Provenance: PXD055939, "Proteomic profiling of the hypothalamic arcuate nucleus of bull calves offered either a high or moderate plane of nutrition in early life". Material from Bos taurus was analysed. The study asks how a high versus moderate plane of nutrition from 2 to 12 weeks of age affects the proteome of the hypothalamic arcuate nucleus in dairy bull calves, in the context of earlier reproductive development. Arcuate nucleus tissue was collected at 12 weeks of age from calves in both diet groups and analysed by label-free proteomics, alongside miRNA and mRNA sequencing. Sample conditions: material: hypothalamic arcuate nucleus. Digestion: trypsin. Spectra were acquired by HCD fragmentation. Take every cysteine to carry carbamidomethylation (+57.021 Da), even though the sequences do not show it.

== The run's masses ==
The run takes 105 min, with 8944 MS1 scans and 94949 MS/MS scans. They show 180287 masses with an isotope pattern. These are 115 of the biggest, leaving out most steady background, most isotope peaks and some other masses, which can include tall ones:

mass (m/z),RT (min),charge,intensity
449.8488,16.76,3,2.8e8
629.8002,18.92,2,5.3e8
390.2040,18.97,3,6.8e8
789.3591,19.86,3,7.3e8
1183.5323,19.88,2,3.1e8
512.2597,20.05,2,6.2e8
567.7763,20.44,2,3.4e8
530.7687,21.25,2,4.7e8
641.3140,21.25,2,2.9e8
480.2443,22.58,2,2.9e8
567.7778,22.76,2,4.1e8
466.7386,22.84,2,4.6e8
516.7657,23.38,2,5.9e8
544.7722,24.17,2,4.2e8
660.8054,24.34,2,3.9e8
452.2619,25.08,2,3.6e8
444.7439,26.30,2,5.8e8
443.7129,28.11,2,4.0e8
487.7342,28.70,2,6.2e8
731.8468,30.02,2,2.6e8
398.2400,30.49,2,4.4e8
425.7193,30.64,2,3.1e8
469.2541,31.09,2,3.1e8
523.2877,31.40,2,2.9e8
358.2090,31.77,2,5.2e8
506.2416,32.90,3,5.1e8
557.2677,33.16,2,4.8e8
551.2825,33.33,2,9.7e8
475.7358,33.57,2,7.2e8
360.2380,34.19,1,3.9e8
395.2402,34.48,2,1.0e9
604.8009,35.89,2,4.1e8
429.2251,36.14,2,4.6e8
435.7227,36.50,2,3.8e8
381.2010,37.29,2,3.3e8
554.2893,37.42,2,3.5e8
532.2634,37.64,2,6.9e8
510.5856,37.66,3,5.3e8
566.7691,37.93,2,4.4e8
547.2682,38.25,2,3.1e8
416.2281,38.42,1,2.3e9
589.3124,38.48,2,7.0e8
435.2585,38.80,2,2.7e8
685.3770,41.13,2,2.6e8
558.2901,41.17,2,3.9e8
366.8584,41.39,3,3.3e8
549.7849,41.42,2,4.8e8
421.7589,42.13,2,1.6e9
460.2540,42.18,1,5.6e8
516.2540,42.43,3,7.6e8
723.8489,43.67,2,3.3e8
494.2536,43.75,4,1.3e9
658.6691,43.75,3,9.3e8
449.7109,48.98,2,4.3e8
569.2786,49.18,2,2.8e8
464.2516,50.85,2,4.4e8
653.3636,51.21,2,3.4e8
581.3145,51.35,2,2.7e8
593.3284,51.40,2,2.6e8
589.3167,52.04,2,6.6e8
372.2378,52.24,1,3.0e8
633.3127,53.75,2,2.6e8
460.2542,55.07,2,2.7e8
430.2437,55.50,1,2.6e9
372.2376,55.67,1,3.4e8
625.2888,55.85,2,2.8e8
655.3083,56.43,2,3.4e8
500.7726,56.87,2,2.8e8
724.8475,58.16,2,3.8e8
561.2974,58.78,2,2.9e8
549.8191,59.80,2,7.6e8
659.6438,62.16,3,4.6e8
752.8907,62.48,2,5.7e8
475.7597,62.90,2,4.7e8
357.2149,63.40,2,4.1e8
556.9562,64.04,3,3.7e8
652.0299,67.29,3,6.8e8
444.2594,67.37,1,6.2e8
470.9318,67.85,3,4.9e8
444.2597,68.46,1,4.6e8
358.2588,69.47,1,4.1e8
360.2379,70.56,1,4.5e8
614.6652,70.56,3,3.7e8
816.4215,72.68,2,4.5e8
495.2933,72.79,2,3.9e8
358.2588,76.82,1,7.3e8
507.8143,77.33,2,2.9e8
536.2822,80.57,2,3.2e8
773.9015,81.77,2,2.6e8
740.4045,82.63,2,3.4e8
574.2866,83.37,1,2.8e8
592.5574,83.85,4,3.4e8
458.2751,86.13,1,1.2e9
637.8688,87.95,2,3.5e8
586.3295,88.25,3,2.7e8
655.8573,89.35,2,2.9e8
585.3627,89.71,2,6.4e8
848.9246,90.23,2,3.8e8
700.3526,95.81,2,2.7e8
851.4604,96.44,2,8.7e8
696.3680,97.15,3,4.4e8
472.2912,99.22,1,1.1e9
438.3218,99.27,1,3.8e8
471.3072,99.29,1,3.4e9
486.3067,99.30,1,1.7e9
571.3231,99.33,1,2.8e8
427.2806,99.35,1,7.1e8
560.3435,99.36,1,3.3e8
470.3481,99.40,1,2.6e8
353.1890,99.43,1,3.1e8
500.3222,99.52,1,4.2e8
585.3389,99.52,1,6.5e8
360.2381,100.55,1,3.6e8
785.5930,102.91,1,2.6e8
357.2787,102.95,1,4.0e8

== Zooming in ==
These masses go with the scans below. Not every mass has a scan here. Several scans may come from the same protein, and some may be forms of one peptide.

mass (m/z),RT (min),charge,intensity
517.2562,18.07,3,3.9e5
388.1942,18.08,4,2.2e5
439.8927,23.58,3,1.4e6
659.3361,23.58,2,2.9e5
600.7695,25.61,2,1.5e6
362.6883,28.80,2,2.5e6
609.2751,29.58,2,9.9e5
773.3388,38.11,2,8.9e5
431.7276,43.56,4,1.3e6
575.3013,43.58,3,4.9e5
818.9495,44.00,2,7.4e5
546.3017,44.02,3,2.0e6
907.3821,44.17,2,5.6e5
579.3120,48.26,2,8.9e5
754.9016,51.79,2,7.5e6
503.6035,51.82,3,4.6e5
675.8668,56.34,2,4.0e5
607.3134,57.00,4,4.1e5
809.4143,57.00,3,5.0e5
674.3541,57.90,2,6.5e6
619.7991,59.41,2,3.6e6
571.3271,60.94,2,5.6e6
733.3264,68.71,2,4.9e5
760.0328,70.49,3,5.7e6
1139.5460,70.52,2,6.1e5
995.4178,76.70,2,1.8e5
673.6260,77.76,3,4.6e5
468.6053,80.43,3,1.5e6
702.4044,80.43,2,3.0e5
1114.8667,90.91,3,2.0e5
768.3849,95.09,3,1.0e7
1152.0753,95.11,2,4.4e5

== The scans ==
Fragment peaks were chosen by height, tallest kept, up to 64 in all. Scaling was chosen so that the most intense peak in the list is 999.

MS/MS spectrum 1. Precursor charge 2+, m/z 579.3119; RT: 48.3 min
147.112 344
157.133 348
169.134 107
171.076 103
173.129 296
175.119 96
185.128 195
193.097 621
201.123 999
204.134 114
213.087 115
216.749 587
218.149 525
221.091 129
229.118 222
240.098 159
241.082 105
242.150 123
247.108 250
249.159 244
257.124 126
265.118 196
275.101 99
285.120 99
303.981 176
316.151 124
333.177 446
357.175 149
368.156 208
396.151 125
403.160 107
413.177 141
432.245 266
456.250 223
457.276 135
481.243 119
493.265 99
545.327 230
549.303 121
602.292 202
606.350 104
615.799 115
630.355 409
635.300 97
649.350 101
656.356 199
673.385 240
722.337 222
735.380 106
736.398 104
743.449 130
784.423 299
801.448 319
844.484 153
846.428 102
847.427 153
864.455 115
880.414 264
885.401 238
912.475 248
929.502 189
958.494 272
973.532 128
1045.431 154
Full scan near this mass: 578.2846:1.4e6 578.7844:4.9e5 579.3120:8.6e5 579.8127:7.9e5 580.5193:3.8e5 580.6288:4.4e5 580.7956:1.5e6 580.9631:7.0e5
What each peak is: 147.112 [y(1)], 218.149 [y(2)], 333.177 [y(3)], 432.245 [y(4)], 545.327 [y(5)], 673.385 [y(6)], 801.448 [y(7)], 929.502 [y(8)], 229.118 [b(2)], 357.175 [b(3)], 316.151 [y(3)-NH3], 656.356 [y(6)-NH3], 784.423 [y(7)-NH3], 912.475 [y(8)-NH3], 456.250 [y(8)-H2O^2], 201.123 [a(2)]
What it could be:
1. DLQQQLVDAK - confident
Further peaks fit a co-eluting peptide: ICYSPDFEK [z=2] - 635.300 [y(5)], 722.337 [y(6)], 885.401 [y(7)], 1045.431 [y(8)]

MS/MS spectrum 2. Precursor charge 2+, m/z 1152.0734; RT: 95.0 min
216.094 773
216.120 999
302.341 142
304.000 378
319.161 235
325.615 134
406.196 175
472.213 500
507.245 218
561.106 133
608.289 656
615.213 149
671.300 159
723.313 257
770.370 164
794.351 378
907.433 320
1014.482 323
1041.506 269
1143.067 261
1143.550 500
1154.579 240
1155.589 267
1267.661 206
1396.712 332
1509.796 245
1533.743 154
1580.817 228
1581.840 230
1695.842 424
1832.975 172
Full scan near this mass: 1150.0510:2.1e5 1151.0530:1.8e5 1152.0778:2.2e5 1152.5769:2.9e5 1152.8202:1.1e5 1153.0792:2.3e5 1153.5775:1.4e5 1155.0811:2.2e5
What each peak is: 319.161 [y(3)], 406.196 [y(4)], 507.245 [y(5)], 608.289 [y(6)], 723.313 [y(7)], 794.351 [y(8)], 907.433 [y(9)], 1533.743 [y(15)], 472.213 [b(4)], 671.300 [b(6)], 770.370 [b(7)], 1041.506 [b(10)], 1154.579 [b(11)], 1267.661 [b(12)], 1396.712 [b(13)], 1509.796 [b(14)], 1580.817 [b(15)], 1695.842 [b(16)], 1143.067 [p-H2O^2], 1143.550 [p-NH3^2], 1155.589 [b(11) M+1]
What it could be:
1. AREDAQVAAEILEIADTTSGDK - confident

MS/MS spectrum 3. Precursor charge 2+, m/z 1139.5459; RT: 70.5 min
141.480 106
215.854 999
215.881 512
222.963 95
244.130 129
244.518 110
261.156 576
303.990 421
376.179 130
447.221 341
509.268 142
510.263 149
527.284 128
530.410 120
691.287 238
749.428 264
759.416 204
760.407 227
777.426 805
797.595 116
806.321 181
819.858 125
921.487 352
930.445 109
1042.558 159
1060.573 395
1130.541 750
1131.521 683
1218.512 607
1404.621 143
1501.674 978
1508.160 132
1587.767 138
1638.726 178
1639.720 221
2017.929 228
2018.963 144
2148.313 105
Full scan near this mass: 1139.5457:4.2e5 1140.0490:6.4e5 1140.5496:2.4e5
What each peak is: 261.156 [y(2)], 376.179 [y(3)], 447.221 [y(4)], 691.287 [y(6)], 806.321 [y(7)], 1218.512 [y(11)], 1404.621 [y(13)], 1501.674 [y(14)], 1638.726 [y(15)], 819.858 [y(15)^2], 527.284 [b(5)], 777.426 [b(7)], 1060.573 [b(10)], 2017.929 [b(19)], 244.130 [y(2)-NH3], 2018.963 [y(19)-NH3], 509.268 [b(5)-H2O], 510.263 [b(5)-NH3], 759.416 [b(7)-H2O], 760.407 [b(7)-NH3], 1042.558 [b(10)-H2O], 749.428 [a(7)], 1130.541 [p-H2O^2], 1639.720 [y(15) M+1]
What it could be:
1. EIGNLLHPSVPISDDEDADNK - confident

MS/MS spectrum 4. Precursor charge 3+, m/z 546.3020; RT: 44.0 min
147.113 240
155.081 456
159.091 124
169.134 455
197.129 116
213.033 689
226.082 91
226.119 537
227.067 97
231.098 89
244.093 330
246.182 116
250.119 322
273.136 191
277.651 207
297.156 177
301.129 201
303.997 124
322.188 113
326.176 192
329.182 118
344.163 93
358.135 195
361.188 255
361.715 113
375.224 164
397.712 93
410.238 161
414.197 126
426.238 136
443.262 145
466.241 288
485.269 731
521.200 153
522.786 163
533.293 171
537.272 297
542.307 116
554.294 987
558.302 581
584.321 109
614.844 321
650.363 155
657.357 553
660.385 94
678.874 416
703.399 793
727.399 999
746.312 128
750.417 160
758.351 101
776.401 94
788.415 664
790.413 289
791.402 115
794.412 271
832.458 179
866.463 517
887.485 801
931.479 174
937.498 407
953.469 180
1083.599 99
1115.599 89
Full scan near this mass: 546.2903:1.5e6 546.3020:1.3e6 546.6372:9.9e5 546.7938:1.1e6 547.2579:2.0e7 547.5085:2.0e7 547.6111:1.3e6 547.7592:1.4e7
What each peak is: 147.113 [y(1)], 375.224 [y(3)], 788.415 [y(7)], 887.485 [y(8)], 1083.599 [y(10)], 542.307 [y(10)^2], 426.238 [b(4)], 554.294 [b(5)], 277.651 [b(5)^2], 326.176 [b(6)^2], 750.417 [b(7)], 485.269 [y(9)-NH3^2], 537.272 [b(5)-NH3], 832.458 [b(8)-NH3], 297.156 [PAQ internal], 414.197 [VGEQ internal]
What it could be:
1. KEPAQPVVGEQVLDK - confident
Further peaks fit a co-eluting peptide: GPAYGLSAEVK [z=2] - 155.081 [b(2)], 226.119 [b(3)], 246.182 [y(2)], 533.293 [y(5)], 703.399 [y(7)], 866.463 [y(8)], 937.498 [y(9)]

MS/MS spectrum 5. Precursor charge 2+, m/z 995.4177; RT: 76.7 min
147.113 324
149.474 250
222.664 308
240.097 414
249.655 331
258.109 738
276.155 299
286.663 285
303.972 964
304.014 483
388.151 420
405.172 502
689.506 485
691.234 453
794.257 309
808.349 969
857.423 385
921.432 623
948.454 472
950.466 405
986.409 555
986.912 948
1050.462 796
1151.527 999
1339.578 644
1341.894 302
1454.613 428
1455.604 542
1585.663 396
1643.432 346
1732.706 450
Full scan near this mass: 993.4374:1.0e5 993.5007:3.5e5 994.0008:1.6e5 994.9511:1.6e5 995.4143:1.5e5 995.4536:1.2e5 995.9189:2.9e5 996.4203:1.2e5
What each peak is: 147.113 [y(1)], 276.155 [y(2)], 808.349 [y(7)], 921.432 [y(8)], 1050.462 [y(9)], 1151.527 [y(10)], 1339.578 [y(12)], 1454.613 [y(13)], 1585.663 [y(14)], 1732.706 [y(15)], 258.109 [b(2)], 405.172 [b(3)], 240.097 [b(2)-H2O], 388.151 [b(3)-NH3], 691.234 [b(6)-NH3], 986.409 [p-H2O^2], 986.912 [p-NH3^2], 1455.604 [y(13) M+1]
What it could be:
1. QEFMDGMTELGCDSIEK - confident

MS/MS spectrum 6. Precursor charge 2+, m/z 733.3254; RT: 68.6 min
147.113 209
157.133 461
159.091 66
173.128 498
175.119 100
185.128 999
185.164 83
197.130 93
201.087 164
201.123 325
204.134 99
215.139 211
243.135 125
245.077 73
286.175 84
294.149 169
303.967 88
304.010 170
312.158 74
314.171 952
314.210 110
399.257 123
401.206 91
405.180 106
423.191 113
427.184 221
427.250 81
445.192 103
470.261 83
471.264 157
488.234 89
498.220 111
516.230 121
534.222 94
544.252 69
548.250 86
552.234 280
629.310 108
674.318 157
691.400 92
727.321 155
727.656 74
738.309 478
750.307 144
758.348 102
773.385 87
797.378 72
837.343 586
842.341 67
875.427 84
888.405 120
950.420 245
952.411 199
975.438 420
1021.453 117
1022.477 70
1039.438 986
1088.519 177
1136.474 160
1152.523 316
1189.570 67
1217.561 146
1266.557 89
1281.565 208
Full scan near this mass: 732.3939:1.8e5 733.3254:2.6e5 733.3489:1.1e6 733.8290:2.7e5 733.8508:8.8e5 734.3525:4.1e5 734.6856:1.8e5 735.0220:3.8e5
What each peak is: 548.250 [y(5)], 750.307 [y(7)], 837.343 [y(8)], 950.420 [y(9)], 1021.453 [y(10)], 1136.474 [y(11)], 201.123 [b(2)], 445.192 [b(4)], 516.230 [b(5)], 629.310 [b(6)], 312.158 [b(3)-H2O], 427.184 [b(4)-H2O], 498.220 [b(5)-H2O], 173.128 [a(2)], 488.234 [a(5)]
What it could be:
1. SLEDALSSDTSGHF - confident

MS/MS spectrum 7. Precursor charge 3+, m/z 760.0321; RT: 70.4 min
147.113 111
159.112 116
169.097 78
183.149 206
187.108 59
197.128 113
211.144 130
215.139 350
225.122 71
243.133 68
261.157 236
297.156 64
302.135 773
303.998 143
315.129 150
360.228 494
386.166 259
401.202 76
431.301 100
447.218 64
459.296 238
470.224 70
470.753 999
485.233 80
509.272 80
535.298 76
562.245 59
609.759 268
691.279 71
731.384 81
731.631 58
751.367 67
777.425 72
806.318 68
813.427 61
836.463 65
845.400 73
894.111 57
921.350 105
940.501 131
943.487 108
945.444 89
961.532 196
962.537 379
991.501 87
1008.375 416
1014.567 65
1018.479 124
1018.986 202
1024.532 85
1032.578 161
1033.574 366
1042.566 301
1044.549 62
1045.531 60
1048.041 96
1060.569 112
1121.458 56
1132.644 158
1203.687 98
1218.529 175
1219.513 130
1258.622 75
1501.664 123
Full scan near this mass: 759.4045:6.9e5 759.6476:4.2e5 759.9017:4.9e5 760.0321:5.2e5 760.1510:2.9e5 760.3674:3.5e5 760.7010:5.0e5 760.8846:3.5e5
Same neutral mass as scan 3, at another charge and at about the same time. Recurring here: scan 3's b(7), b(10), y(2), y(4), y(6), y(7), y(11) and y(14).
What each peak is: 147.113 [y(1)], 261.157 [y(2)], 447.218 [y(4)], 562.245 [y(5)], 691.279 [y(6)], 806.318 [y(7)], 921.350 [y(8)], 1008.375 [y(9)], 1121.458 [y(10)], 1218.529 [y(11)], 609.759 [y(11)^2], 1501.664 [y(14)], 1018.479 [y(19)^2], 243.133 [b(2)], 777.425 [b(7)], 1060.569 [b(10)], 225.122 [b(2)-H2O], 509.272 [b(5)-H2O], 943.487 [b(9)-H2O], 1042.566 [b(10)-H2O], 215.139 [a(2)], 1032.578 [a(10)], 1018.986 [y(19)^2 M+1]
What it could be:
1. EIGNLLHPSVPISDDEDADNK - confident

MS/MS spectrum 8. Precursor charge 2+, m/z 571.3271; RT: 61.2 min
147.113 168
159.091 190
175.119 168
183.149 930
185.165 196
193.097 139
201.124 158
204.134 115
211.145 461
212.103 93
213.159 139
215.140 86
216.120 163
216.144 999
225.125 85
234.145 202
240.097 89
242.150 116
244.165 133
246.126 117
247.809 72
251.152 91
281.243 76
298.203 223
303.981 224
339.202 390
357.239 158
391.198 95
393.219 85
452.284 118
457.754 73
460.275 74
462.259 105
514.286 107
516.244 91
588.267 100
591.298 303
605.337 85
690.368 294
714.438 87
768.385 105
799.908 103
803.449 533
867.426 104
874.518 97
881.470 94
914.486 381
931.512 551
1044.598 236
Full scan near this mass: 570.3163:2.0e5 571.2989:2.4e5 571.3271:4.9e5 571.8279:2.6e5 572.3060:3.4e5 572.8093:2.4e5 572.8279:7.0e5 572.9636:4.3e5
What each peak is: 147.113 [y(1)], 234.145 [y(2)], 462.259 [y(4)], 591.298 [y(5)], 690.368 [y(6)], 803.449 [y(7)], 931.512 [y(8)], 1044.598 [y(9)], 211.145 [b(2)], 339.202 [b(3)], 452.284 [b(4)], 393.219 [y(7)-H2O^2], 914.486 [y(8)-NH3], 514.286 [y(9)-NH3^2], 183.149 [a(2)], 185.165 [LV-CO internal], 213.159 [LV internal], 242.150 [LQ internal]
What it could be:
1. PLQLVEEVSK - confident

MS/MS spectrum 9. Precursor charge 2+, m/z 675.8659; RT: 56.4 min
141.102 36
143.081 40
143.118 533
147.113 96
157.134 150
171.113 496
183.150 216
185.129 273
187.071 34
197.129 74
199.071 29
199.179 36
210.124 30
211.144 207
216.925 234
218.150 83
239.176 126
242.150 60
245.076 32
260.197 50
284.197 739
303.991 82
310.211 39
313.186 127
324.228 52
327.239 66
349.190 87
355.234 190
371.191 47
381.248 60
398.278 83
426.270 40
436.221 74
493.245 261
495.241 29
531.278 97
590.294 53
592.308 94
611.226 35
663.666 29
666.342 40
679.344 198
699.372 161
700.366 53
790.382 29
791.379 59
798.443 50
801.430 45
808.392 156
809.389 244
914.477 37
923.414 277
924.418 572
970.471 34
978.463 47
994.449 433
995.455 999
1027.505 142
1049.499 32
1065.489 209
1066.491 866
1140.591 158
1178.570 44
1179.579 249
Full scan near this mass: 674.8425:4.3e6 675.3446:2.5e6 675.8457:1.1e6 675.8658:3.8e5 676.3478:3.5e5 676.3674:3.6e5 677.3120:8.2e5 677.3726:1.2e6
What each peak is: 147.113 [y(1)], 531.278 [y(5)], 699.372 [y(7)], 798.443 [y(8)], 1027.505 [y(11)], 1140.591 [y(12)], 211.144 [b(2)], 324.228 [b(3)], 381.248 [b(4)], 183.150 [a(2)]
What it could be:
1. PLLGGDVPAPEGTK - likely

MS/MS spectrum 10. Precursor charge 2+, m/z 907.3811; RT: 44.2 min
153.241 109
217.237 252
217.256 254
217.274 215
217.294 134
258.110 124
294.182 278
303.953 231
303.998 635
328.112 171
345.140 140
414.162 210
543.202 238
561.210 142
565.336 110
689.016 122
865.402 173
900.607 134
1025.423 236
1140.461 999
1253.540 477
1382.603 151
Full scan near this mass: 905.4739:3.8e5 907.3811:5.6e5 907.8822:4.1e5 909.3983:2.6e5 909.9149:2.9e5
What each peak is: 294.182 [y(2)], 865.402 [y(7)], 1025.423 [y(8)], 1140.461 [y(9)], 1253.540 [y(10)], 1382.603 [y(11)], 561.210 [b(5)], 414.162 [b(4)-H2O], 543.202 [b(5)-H2O], 345.140 [SQE internal]
What it could be:
1. ESSQEIDCNDQDVFK - probable

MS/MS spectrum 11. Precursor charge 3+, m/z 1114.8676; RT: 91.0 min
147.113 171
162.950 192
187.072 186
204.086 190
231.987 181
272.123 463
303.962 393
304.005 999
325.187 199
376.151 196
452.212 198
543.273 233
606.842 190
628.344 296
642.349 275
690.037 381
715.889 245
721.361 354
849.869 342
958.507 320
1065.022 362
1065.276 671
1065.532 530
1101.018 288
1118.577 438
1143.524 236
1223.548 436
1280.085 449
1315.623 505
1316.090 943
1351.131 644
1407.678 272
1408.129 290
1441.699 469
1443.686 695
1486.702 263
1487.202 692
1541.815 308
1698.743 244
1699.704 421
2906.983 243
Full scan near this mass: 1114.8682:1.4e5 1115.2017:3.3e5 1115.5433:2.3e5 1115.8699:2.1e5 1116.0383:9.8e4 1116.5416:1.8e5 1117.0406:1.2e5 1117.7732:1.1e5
What each peak is: 147.113 [y(1)], 958.507 [y(9)], 1441.699 [y(14)], 721.361 [y(14)^2], 1143.524 [y(21)^2], 1223.548 [y(22)^2], 1280.085 [y(23)^2], 1315.623 [y(24)^2], 1351.131 [y(25)^2], 1407.678 [y(26)^2], 1486.702 [y(28)^2], 272.123 [b(3)], 642.349 [b(7)], 1487.202 [y(28)^2 M+1]
What it could be:
1. EAAVSALAALCSEYHAQEPGEAEAAAQEELVK - probable

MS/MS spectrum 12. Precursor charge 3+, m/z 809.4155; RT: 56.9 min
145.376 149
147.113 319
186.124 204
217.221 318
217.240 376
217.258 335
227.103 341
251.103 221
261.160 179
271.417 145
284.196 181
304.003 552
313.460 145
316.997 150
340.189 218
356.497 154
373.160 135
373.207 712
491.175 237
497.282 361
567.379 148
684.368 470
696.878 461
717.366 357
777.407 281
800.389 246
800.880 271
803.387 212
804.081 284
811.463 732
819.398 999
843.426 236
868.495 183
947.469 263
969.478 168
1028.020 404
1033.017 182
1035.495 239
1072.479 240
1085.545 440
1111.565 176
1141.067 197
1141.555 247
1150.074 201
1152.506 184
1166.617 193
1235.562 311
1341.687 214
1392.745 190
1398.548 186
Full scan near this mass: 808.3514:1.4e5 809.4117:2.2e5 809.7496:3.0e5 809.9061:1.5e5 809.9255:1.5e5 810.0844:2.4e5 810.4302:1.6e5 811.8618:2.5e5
What each peak is: 147.113 [y(1)], 373.207 [y(3)], 811.463 [y(7)], 1341.687 [y(12)], 1028.020 [y(19)^2], 843.426 [b(8)], 1085.545 [b(10)], 1141.067 [y(21)-NH3^2], 969.478 [b(18)-NH3^2], 340.189 [PLE internal]
What it could be:
1. KQDAGETIELTEDGKPLEVPEK - probable

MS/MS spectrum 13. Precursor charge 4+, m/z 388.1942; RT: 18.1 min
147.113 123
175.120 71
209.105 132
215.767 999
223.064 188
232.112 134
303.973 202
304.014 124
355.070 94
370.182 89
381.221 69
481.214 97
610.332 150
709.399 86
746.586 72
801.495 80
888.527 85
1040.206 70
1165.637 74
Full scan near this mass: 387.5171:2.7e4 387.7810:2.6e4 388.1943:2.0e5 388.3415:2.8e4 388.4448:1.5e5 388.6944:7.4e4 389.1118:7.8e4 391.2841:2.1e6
What each peak is: 147.113 [y(1)], 381.221 [y(3)], 610.332 [y(6)], 709.399 [y(7)], 209.105 [b(2)], 481.214 [b(5)]
What it could be:
1. AHSGQVTCVAASPHK - probable

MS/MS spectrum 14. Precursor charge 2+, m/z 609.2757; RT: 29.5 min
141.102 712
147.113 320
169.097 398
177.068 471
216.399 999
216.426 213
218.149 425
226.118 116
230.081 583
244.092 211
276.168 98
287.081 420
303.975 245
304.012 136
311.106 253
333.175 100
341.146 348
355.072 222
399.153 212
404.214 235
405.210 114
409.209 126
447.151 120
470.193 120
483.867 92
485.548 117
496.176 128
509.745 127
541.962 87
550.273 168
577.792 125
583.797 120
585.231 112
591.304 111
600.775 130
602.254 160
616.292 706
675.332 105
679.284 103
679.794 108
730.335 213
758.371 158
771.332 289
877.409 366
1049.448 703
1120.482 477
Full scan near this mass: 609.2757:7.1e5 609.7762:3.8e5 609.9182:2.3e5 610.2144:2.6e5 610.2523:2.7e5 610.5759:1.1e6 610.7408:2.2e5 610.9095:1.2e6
What each peak is: 147.113 [y(1)], 218.149 [y(2)], 333.175 [y(3)], 404.214 [y(4)], 616.292 [y(6)], 730.335 [y(7)], 877.409 [y(8)], 1049.448 [y(10)], 1120.482 [y(11)], 169.097 [b(2)], 226.118 [b(3)], 341.146 [b(4)], 602.254 [b(6)], 585.231 [b(6)-NH3], 141.102 [a(2)], 244.092 [AGD internal], 399.153 [PDAD internal]
What it could be:
1. PAGDFNPDADAK - confident

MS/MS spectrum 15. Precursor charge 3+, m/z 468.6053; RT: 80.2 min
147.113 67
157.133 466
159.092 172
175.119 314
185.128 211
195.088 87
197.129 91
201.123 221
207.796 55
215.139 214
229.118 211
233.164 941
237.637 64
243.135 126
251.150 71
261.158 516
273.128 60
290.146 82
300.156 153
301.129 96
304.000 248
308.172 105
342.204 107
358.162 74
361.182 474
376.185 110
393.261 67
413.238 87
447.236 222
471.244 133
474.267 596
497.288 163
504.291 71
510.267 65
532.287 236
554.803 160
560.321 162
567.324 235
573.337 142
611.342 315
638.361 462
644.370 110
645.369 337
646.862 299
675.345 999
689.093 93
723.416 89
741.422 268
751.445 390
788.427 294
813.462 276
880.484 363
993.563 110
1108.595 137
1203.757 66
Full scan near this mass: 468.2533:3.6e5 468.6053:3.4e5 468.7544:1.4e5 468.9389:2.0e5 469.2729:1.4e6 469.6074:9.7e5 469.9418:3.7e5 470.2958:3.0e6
What each peak is: 175.119 [y(1)], 290.146 [y(2)], 361.182 [y(3)], 474.267 [y(4)], 237.637 [y(4)^2], 573.337 [y(5)], 644.370 [y(6)], 741.422 [y(7)], 243.135 [b(2)], 413.238 [b(4)], 723.416 [y(7)-H2O], 532.287 [b(5)-H2O], 645.369 [b(6)-H2O], 813.462 [b(8)-H2O], 215.139 [a(2)], 300.156 [LAD internal], 308.172 [LGH internal]
What it could be:
1. ELLGHLPAVLADR - confident
Further peaks fit a co-eluting peptide: FLDLWNK [z=2] - 147.113 [y(1)], 261.158 [b(2)], 376.185 [b(3)], 447.236 [y(3)], 560.321 [y(4)], 675.345 [b(5)], 788.427 [y(6)]

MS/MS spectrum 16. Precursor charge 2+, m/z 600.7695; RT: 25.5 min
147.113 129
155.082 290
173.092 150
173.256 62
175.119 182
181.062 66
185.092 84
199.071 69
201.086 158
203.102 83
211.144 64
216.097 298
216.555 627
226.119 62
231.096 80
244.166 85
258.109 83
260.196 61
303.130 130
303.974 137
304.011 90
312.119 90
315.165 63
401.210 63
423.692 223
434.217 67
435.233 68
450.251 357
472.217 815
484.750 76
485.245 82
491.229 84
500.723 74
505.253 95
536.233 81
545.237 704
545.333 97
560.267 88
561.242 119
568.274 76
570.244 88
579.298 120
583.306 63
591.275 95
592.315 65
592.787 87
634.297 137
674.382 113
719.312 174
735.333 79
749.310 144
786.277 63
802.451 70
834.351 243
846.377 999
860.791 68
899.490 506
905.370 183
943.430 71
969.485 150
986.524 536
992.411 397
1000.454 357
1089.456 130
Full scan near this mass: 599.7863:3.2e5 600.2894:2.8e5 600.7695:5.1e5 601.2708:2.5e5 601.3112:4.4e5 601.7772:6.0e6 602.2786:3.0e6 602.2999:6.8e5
What each peak is: 175.119 [y(1)], 434.217 [y(3)], 505.253 [y(4)], 634.297 [y(5)], 846.377 [y(7)], 423.692 [y(7)^2], 943.430 [y(8)], 472.217 [y(8)^2], 1000.454 [y(9)], 201.086 [b(2)], 258.109 [b(3)], 173.092 [a(2)]
What it could be:
1. AEGPPDEAVCR - confident

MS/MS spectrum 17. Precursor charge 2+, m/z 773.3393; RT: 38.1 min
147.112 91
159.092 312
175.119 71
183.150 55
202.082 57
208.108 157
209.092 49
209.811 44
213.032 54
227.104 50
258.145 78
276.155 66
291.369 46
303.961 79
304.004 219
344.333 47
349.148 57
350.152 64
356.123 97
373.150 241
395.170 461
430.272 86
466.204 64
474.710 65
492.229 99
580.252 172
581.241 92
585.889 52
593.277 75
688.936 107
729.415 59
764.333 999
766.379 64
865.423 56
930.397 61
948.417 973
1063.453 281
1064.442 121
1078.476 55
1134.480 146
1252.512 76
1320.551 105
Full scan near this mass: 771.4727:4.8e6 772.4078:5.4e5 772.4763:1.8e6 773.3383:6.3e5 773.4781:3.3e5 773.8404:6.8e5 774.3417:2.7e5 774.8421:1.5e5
What each peak is: 147.112 [y(1)], 276.155 [y(2)], 492.229 [y(4)], 593.277 [y(5)], 948.417 [y(8)], 474.710 [y(8)^2], 1063.453 [y(9)], 1134.480 [y(10)], 1320.551 [y(11)], 258.145 [y(2)-H2O], 930.397 [y(8)-H2O], 208.108 [b(2)-H2O], 209.092 [b(2)-NH3], 395.170 [b(3)-NH3], 466.204 [b(4)-NH3], 580.252 [b(5)-H2O], 581.241 [b(5)-NH3], 1252.512 [b(11)-H2O], 764.333 [p-H2O^2], 227.104 [PE internal], 373.150 [WAD internal], 159.092 [imm. W]
What it could be:
1. QPWADPEETSEEK - confident

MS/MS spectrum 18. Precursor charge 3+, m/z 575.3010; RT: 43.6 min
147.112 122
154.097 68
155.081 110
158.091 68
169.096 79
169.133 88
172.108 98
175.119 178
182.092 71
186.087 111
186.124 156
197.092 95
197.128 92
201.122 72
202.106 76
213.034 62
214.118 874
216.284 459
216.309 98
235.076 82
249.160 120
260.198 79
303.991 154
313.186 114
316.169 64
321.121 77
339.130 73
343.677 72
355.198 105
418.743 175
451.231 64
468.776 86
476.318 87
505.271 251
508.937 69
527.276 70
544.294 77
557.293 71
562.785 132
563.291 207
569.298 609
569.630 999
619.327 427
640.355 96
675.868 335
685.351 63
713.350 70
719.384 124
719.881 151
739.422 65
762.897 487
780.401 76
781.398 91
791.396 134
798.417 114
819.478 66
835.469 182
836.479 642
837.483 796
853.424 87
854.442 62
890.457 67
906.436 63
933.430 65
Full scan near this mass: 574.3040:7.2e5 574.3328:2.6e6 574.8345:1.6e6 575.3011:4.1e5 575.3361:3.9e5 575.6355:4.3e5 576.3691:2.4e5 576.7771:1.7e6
What each peak is: 175.119 [y(1)], 451.231 [y(3)], 853.424 [y(7)], 505.271 [y(8)^2], 562.785 [y(9)^2], 619.327 [y(10)^2], 675.868 [y(11)^2], 719.384 [y(12)^2], 762.897 [y(13)^2], 508.937 [y(13)^3], 798.417 [y(14)^2], 158.091 [y(1)-NH3], 182.092 [b(2)-H2O], 854.442 [b(8)-NH3], 172.108 [a(2)], 569.298 [p-H2O^3], 569.630 [p-NH3^3], 719.881 [y(12)^2 M+1]
What it could be:
1. QASSLIDRPAPHFER - confident

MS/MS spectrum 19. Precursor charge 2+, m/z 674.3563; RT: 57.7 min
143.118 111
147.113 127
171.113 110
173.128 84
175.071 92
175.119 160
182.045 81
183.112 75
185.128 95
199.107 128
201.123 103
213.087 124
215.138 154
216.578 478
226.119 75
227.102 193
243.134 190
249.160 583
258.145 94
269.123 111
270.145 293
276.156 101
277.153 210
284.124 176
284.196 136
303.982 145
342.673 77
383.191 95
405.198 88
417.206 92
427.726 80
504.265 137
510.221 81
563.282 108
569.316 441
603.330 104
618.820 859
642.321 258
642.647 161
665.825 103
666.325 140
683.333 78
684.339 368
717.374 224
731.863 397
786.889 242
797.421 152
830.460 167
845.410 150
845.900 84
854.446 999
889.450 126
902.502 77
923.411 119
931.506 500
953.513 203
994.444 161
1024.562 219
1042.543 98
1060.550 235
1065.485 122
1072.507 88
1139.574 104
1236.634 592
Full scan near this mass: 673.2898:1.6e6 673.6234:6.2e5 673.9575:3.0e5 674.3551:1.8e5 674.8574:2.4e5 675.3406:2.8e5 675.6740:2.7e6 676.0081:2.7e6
What each peak is: 147.113 [y(1)], 276.156 [y(2)], 405.198 [y(3)], 504.265 [y(4)], 603.330 [y(5)], 717.374 [y(6)], 830.460 [y(7)], 931.506 [y(8)], 1060.550 [y(9)], 175.071 [b(2)], 258.145 [y(2)-H2O], 1042.543 [y(9)-H2O], 270.145 [b(3)-H2O]
What it could be:
1. SSLETLNVVEEK - confident

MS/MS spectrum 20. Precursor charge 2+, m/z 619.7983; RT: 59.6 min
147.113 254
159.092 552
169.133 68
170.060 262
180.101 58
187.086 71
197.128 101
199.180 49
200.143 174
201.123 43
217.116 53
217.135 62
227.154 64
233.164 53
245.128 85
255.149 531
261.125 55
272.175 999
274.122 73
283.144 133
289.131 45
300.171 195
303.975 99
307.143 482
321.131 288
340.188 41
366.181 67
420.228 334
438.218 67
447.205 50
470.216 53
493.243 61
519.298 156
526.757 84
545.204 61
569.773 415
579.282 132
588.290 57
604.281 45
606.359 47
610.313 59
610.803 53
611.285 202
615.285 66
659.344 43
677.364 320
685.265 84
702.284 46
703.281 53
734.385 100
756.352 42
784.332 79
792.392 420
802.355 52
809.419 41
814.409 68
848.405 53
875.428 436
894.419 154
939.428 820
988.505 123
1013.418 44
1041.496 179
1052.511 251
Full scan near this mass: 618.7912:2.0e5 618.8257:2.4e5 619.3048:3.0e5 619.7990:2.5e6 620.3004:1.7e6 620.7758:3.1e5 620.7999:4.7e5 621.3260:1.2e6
What each peak is: 147.113 [y(1)], 307.143 [y(2)], 420.228 [y(3)], 519.298 [y(4)], 677.364 [y(6)], 792.392 [y(7)], 939.428 [y(8)], 470.216 [y(8)^2], 1052.511 [y(9)], 526.757 [y(9)^2], 300.171 [b(2)], 447.205 [b(3)], 289.131 [y(2)-H2O], 875.428 [y(8)-CH4SO], 438.218 [y(8)-CH4SO^2], 702.284 [b(6)-H2O], 272.175 [a(2)], 611.285 [p-NH3^2], 201.123 [TV internal], 261.125 [LM(ox) internal], 274.122 [LC internal], 159.092 [imm. W]
What it could be:
1. WLM(ox)DGTVLCK - confident

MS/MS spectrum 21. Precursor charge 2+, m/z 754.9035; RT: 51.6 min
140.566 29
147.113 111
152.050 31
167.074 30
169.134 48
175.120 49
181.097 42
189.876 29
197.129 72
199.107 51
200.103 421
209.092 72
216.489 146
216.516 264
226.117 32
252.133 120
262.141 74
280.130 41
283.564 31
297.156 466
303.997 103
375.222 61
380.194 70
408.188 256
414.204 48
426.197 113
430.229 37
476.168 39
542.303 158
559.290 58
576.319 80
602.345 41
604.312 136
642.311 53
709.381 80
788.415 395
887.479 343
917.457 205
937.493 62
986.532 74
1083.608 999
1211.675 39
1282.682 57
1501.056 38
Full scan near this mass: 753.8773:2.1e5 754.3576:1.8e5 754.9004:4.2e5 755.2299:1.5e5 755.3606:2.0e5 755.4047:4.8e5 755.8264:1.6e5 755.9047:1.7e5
Against scan 4, this peptide measures about 128.09 Da lighter. The peaks in common include that scan's y(1), y(3), y(7), y(8), y(10) and y(10)^2. Moved by the same mass: scan 4's b(5) to 426.197 (b(4) here).
What each peak is: 147.113 [y(1)], 262.141 [y(2)], 375.222 [y(3)], 602.345 [y(5)], 788.415 [y(7)], 887.479 [y(8)], 986.532 [y(9)], 1083.608 [y(10)], 542.303 [y(10)^2], 1211.675 [y(11)], 1282.682 [y(12)], 426.197 [b(4)], 209.092 [b(2)-H2O], 280.130 [b(3)-H2O], 408.188 [b(4)-H2O], 604.312 [b(6)-H2O], 199.107 [a(2)], 169.134 [PV-CO internal], 197.129 [PV internal], 200.103 [AQ internal], 226.117 [QP internal], 297.156 [PAQ internal]
What it could be:
1. EPAQPVVGEQVLDK - confident

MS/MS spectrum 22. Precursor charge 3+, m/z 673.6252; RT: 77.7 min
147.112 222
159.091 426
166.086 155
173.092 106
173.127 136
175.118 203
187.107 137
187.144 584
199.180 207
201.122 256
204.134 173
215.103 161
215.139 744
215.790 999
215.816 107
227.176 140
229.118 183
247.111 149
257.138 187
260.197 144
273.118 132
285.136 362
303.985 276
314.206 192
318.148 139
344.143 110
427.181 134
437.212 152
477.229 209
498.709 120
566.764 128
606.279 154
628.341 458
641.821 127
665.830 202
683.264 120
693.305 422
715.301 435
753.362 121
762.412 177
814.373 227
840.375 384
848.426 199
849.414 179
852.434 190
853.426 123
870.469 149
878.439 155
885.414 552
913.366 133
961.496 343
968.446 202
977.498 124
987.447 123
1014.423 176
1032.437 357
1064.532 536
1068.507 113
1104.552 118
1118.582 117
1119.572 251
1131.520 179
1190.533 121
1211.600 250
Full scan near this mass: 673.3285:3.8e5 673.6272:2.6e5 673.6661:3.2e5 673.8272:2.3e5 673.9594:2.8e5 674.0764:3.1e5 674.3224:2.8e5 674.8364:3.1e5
What each peak is: 147.112 [y(1)], 204.134 [y(2)], 477.229 [y(5)], 606.279 [y(6)], 693.305 [y(7)], 840.375 [y(8)], 987.447 [y(9)], 683.264 [b(6)], 1032.437 [b(9)], 187.107 [y(2)-NH3], 913.366 [b(8)-H2O], 1014.423 [b(9)-H2O]
What it could be:
1. IHDDDSFTTFFSETGN(deam)GK - probable

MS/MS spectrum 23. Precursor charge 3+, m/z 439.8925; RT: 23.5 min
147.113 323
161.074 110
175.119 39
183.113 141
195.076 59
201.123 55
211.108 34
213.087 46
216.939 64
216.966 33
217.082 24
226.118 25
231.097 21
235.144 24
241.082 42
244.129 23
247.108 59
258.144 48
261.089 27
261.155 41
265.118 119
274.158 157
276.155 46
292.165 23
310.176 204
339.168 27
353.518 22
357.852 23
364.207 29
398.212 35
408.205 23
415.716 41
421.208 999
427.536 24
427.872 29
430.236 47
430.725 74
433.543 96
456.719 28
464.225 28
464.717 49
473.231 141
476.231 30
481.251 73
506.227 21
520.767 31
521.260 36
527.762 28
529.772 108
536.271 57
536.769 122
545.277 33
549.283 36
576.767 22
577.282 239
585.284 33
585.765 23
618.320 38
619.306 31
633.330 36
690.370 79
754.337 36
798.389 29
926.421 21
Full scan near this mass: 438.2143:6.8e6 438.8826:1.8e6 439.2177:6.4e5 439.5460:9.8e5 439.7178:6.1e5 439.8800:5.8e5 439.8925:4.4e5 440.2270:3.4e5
What each peak is: 147.113 [y(1)], 276.155 [y(2)], 430.725 [y(7)^2], 481.251 [y(8)^2], 545.277 [y(9)^2], 258.144 [y(2)-H2O], 364.207 [y(6)-H2O^2], 536.271 [y(9)-H2O^2], 536.769 [y(9)-NH3^2], 211.108 [b(2)-H2O], 339.168 [b(3)-H2O], 577.282 [b(10)-H2O^2], 201.123 [a(2)]
What it could be:
1. EVQTN(deam)ELRAEK - probable

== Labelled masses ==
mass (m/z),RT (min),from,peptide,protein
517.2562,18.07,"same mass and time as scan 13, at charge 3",AHSGQVTCVAASPHK,WDR77
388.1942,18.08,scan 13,AHSGQVTCVAASPHK,WDR77
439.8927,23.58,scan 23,EVQTN(deam)ELRAEK,EPB41L2
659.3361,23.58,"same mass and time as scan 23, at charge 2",EVQTN(deam)ELRAEK,EPB41L2
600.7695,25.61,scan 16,AEGPPDEAVCR,TBCD
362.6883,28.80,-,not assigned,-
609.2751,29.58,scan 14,PAGDFNPDADAK,ANXA6
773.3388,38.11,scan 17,QPWADPEETSEEK,SLC17A6
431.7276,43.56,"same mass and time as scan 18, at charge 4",QASSLIDRPAPHFER,EPB41L2
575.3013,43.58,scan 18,QASSLIDRPAPHFER,EPB41L2
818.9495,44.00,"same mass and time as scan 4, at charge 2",KEPAQPVVGEQVLDK,EPB41L2
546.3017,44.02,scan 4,KEPAQPVVGEQVLDK,EPB41L2
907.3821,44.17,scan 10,ESSQEIDCNDQDVFK,KNG1 (or a close relative)
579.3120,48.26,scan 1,DLQQQLVDAK,TXLNA
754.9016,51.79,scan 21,EPAQPVVGEQVLDK,EPB41L2
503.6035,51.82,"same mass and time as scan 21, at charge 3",EPAQPVVGEQVLDK,EPB41L2
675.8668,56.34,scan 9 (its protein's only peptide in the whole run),PLLGGDVPAPEGTK (uncertain),"CMIP, if the peptide is right (rests on one peptide)"
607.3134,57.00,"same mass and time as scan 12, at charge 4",KQDAGETIELTEDGKPLEVPEK,SLC17A6
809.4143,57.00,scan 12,KQDAGETIELTEDGKPLEVPEK,SLC17A6
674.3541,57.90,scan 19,SSLETLNVVEEK,EPB41L2
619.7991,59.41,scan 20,WLM(ox)DGTVLCK,TAGLN3
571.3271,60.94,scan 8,PLQLVEEVSK,EPB41L2
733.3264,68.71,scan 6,SLEDALSSDTSGHF,ANXA6
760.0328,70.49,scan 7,EIGNLLHPSVPISDDEDADNK,SARS1
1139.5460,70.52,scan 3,EIGNLLHPSVPISDDEDADNK,SARS1
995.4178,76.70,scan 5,QEFMDGMTELGCDSIEK,DCUN1D1
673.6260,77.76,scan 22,IHDDDSFTTFFSETGN(deam)GK,TUBA8
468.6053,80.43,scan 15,ELLGHLPAVLADR,TBCD
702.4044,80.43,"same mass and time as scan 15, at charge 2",ELLGHLPAVLADR,TBCD
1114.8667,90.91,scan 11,EAAVSALAALCSEYHAQEPGEAEAAAQEELVK,TBCD
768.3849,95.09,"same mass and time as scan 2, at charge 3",AREDAQVAAEILEIADTTSGDK,ANXA6
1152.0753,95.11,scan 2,AREDAQVAAEILEIADTTSGDK,ANXA6

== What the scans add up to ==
- Scans 2, 6 and 14: 3 peptides of Annexin A6 (ANXA6, P79134). These scans cover residues 359-370, 484-497 and 519-540 of its 673 residues.
- Scans 4, 8, 18, 19, 21 and 23: 6 peptides of Protein 4.1 (EPB41L2, A0A3Q1LWK1). These scans cover residues 100-114, 149-158, 184-194, 515-529 and 722-733 of its 1046 residues.
- Scans 11, 15 and 16: 3 peptides of Tubulin-specific chaperone D (TBCD, Q28205). These scans cover residues 46-58, 734-765 and 840-850 of its 1199 residues.
- Scans 12 and 17: 2 peptides of Vesicular glutamate transporter 2 (SLC17A6, A6QLI1). These scans cover residues 34-55 and 503-515 of its 582 residues.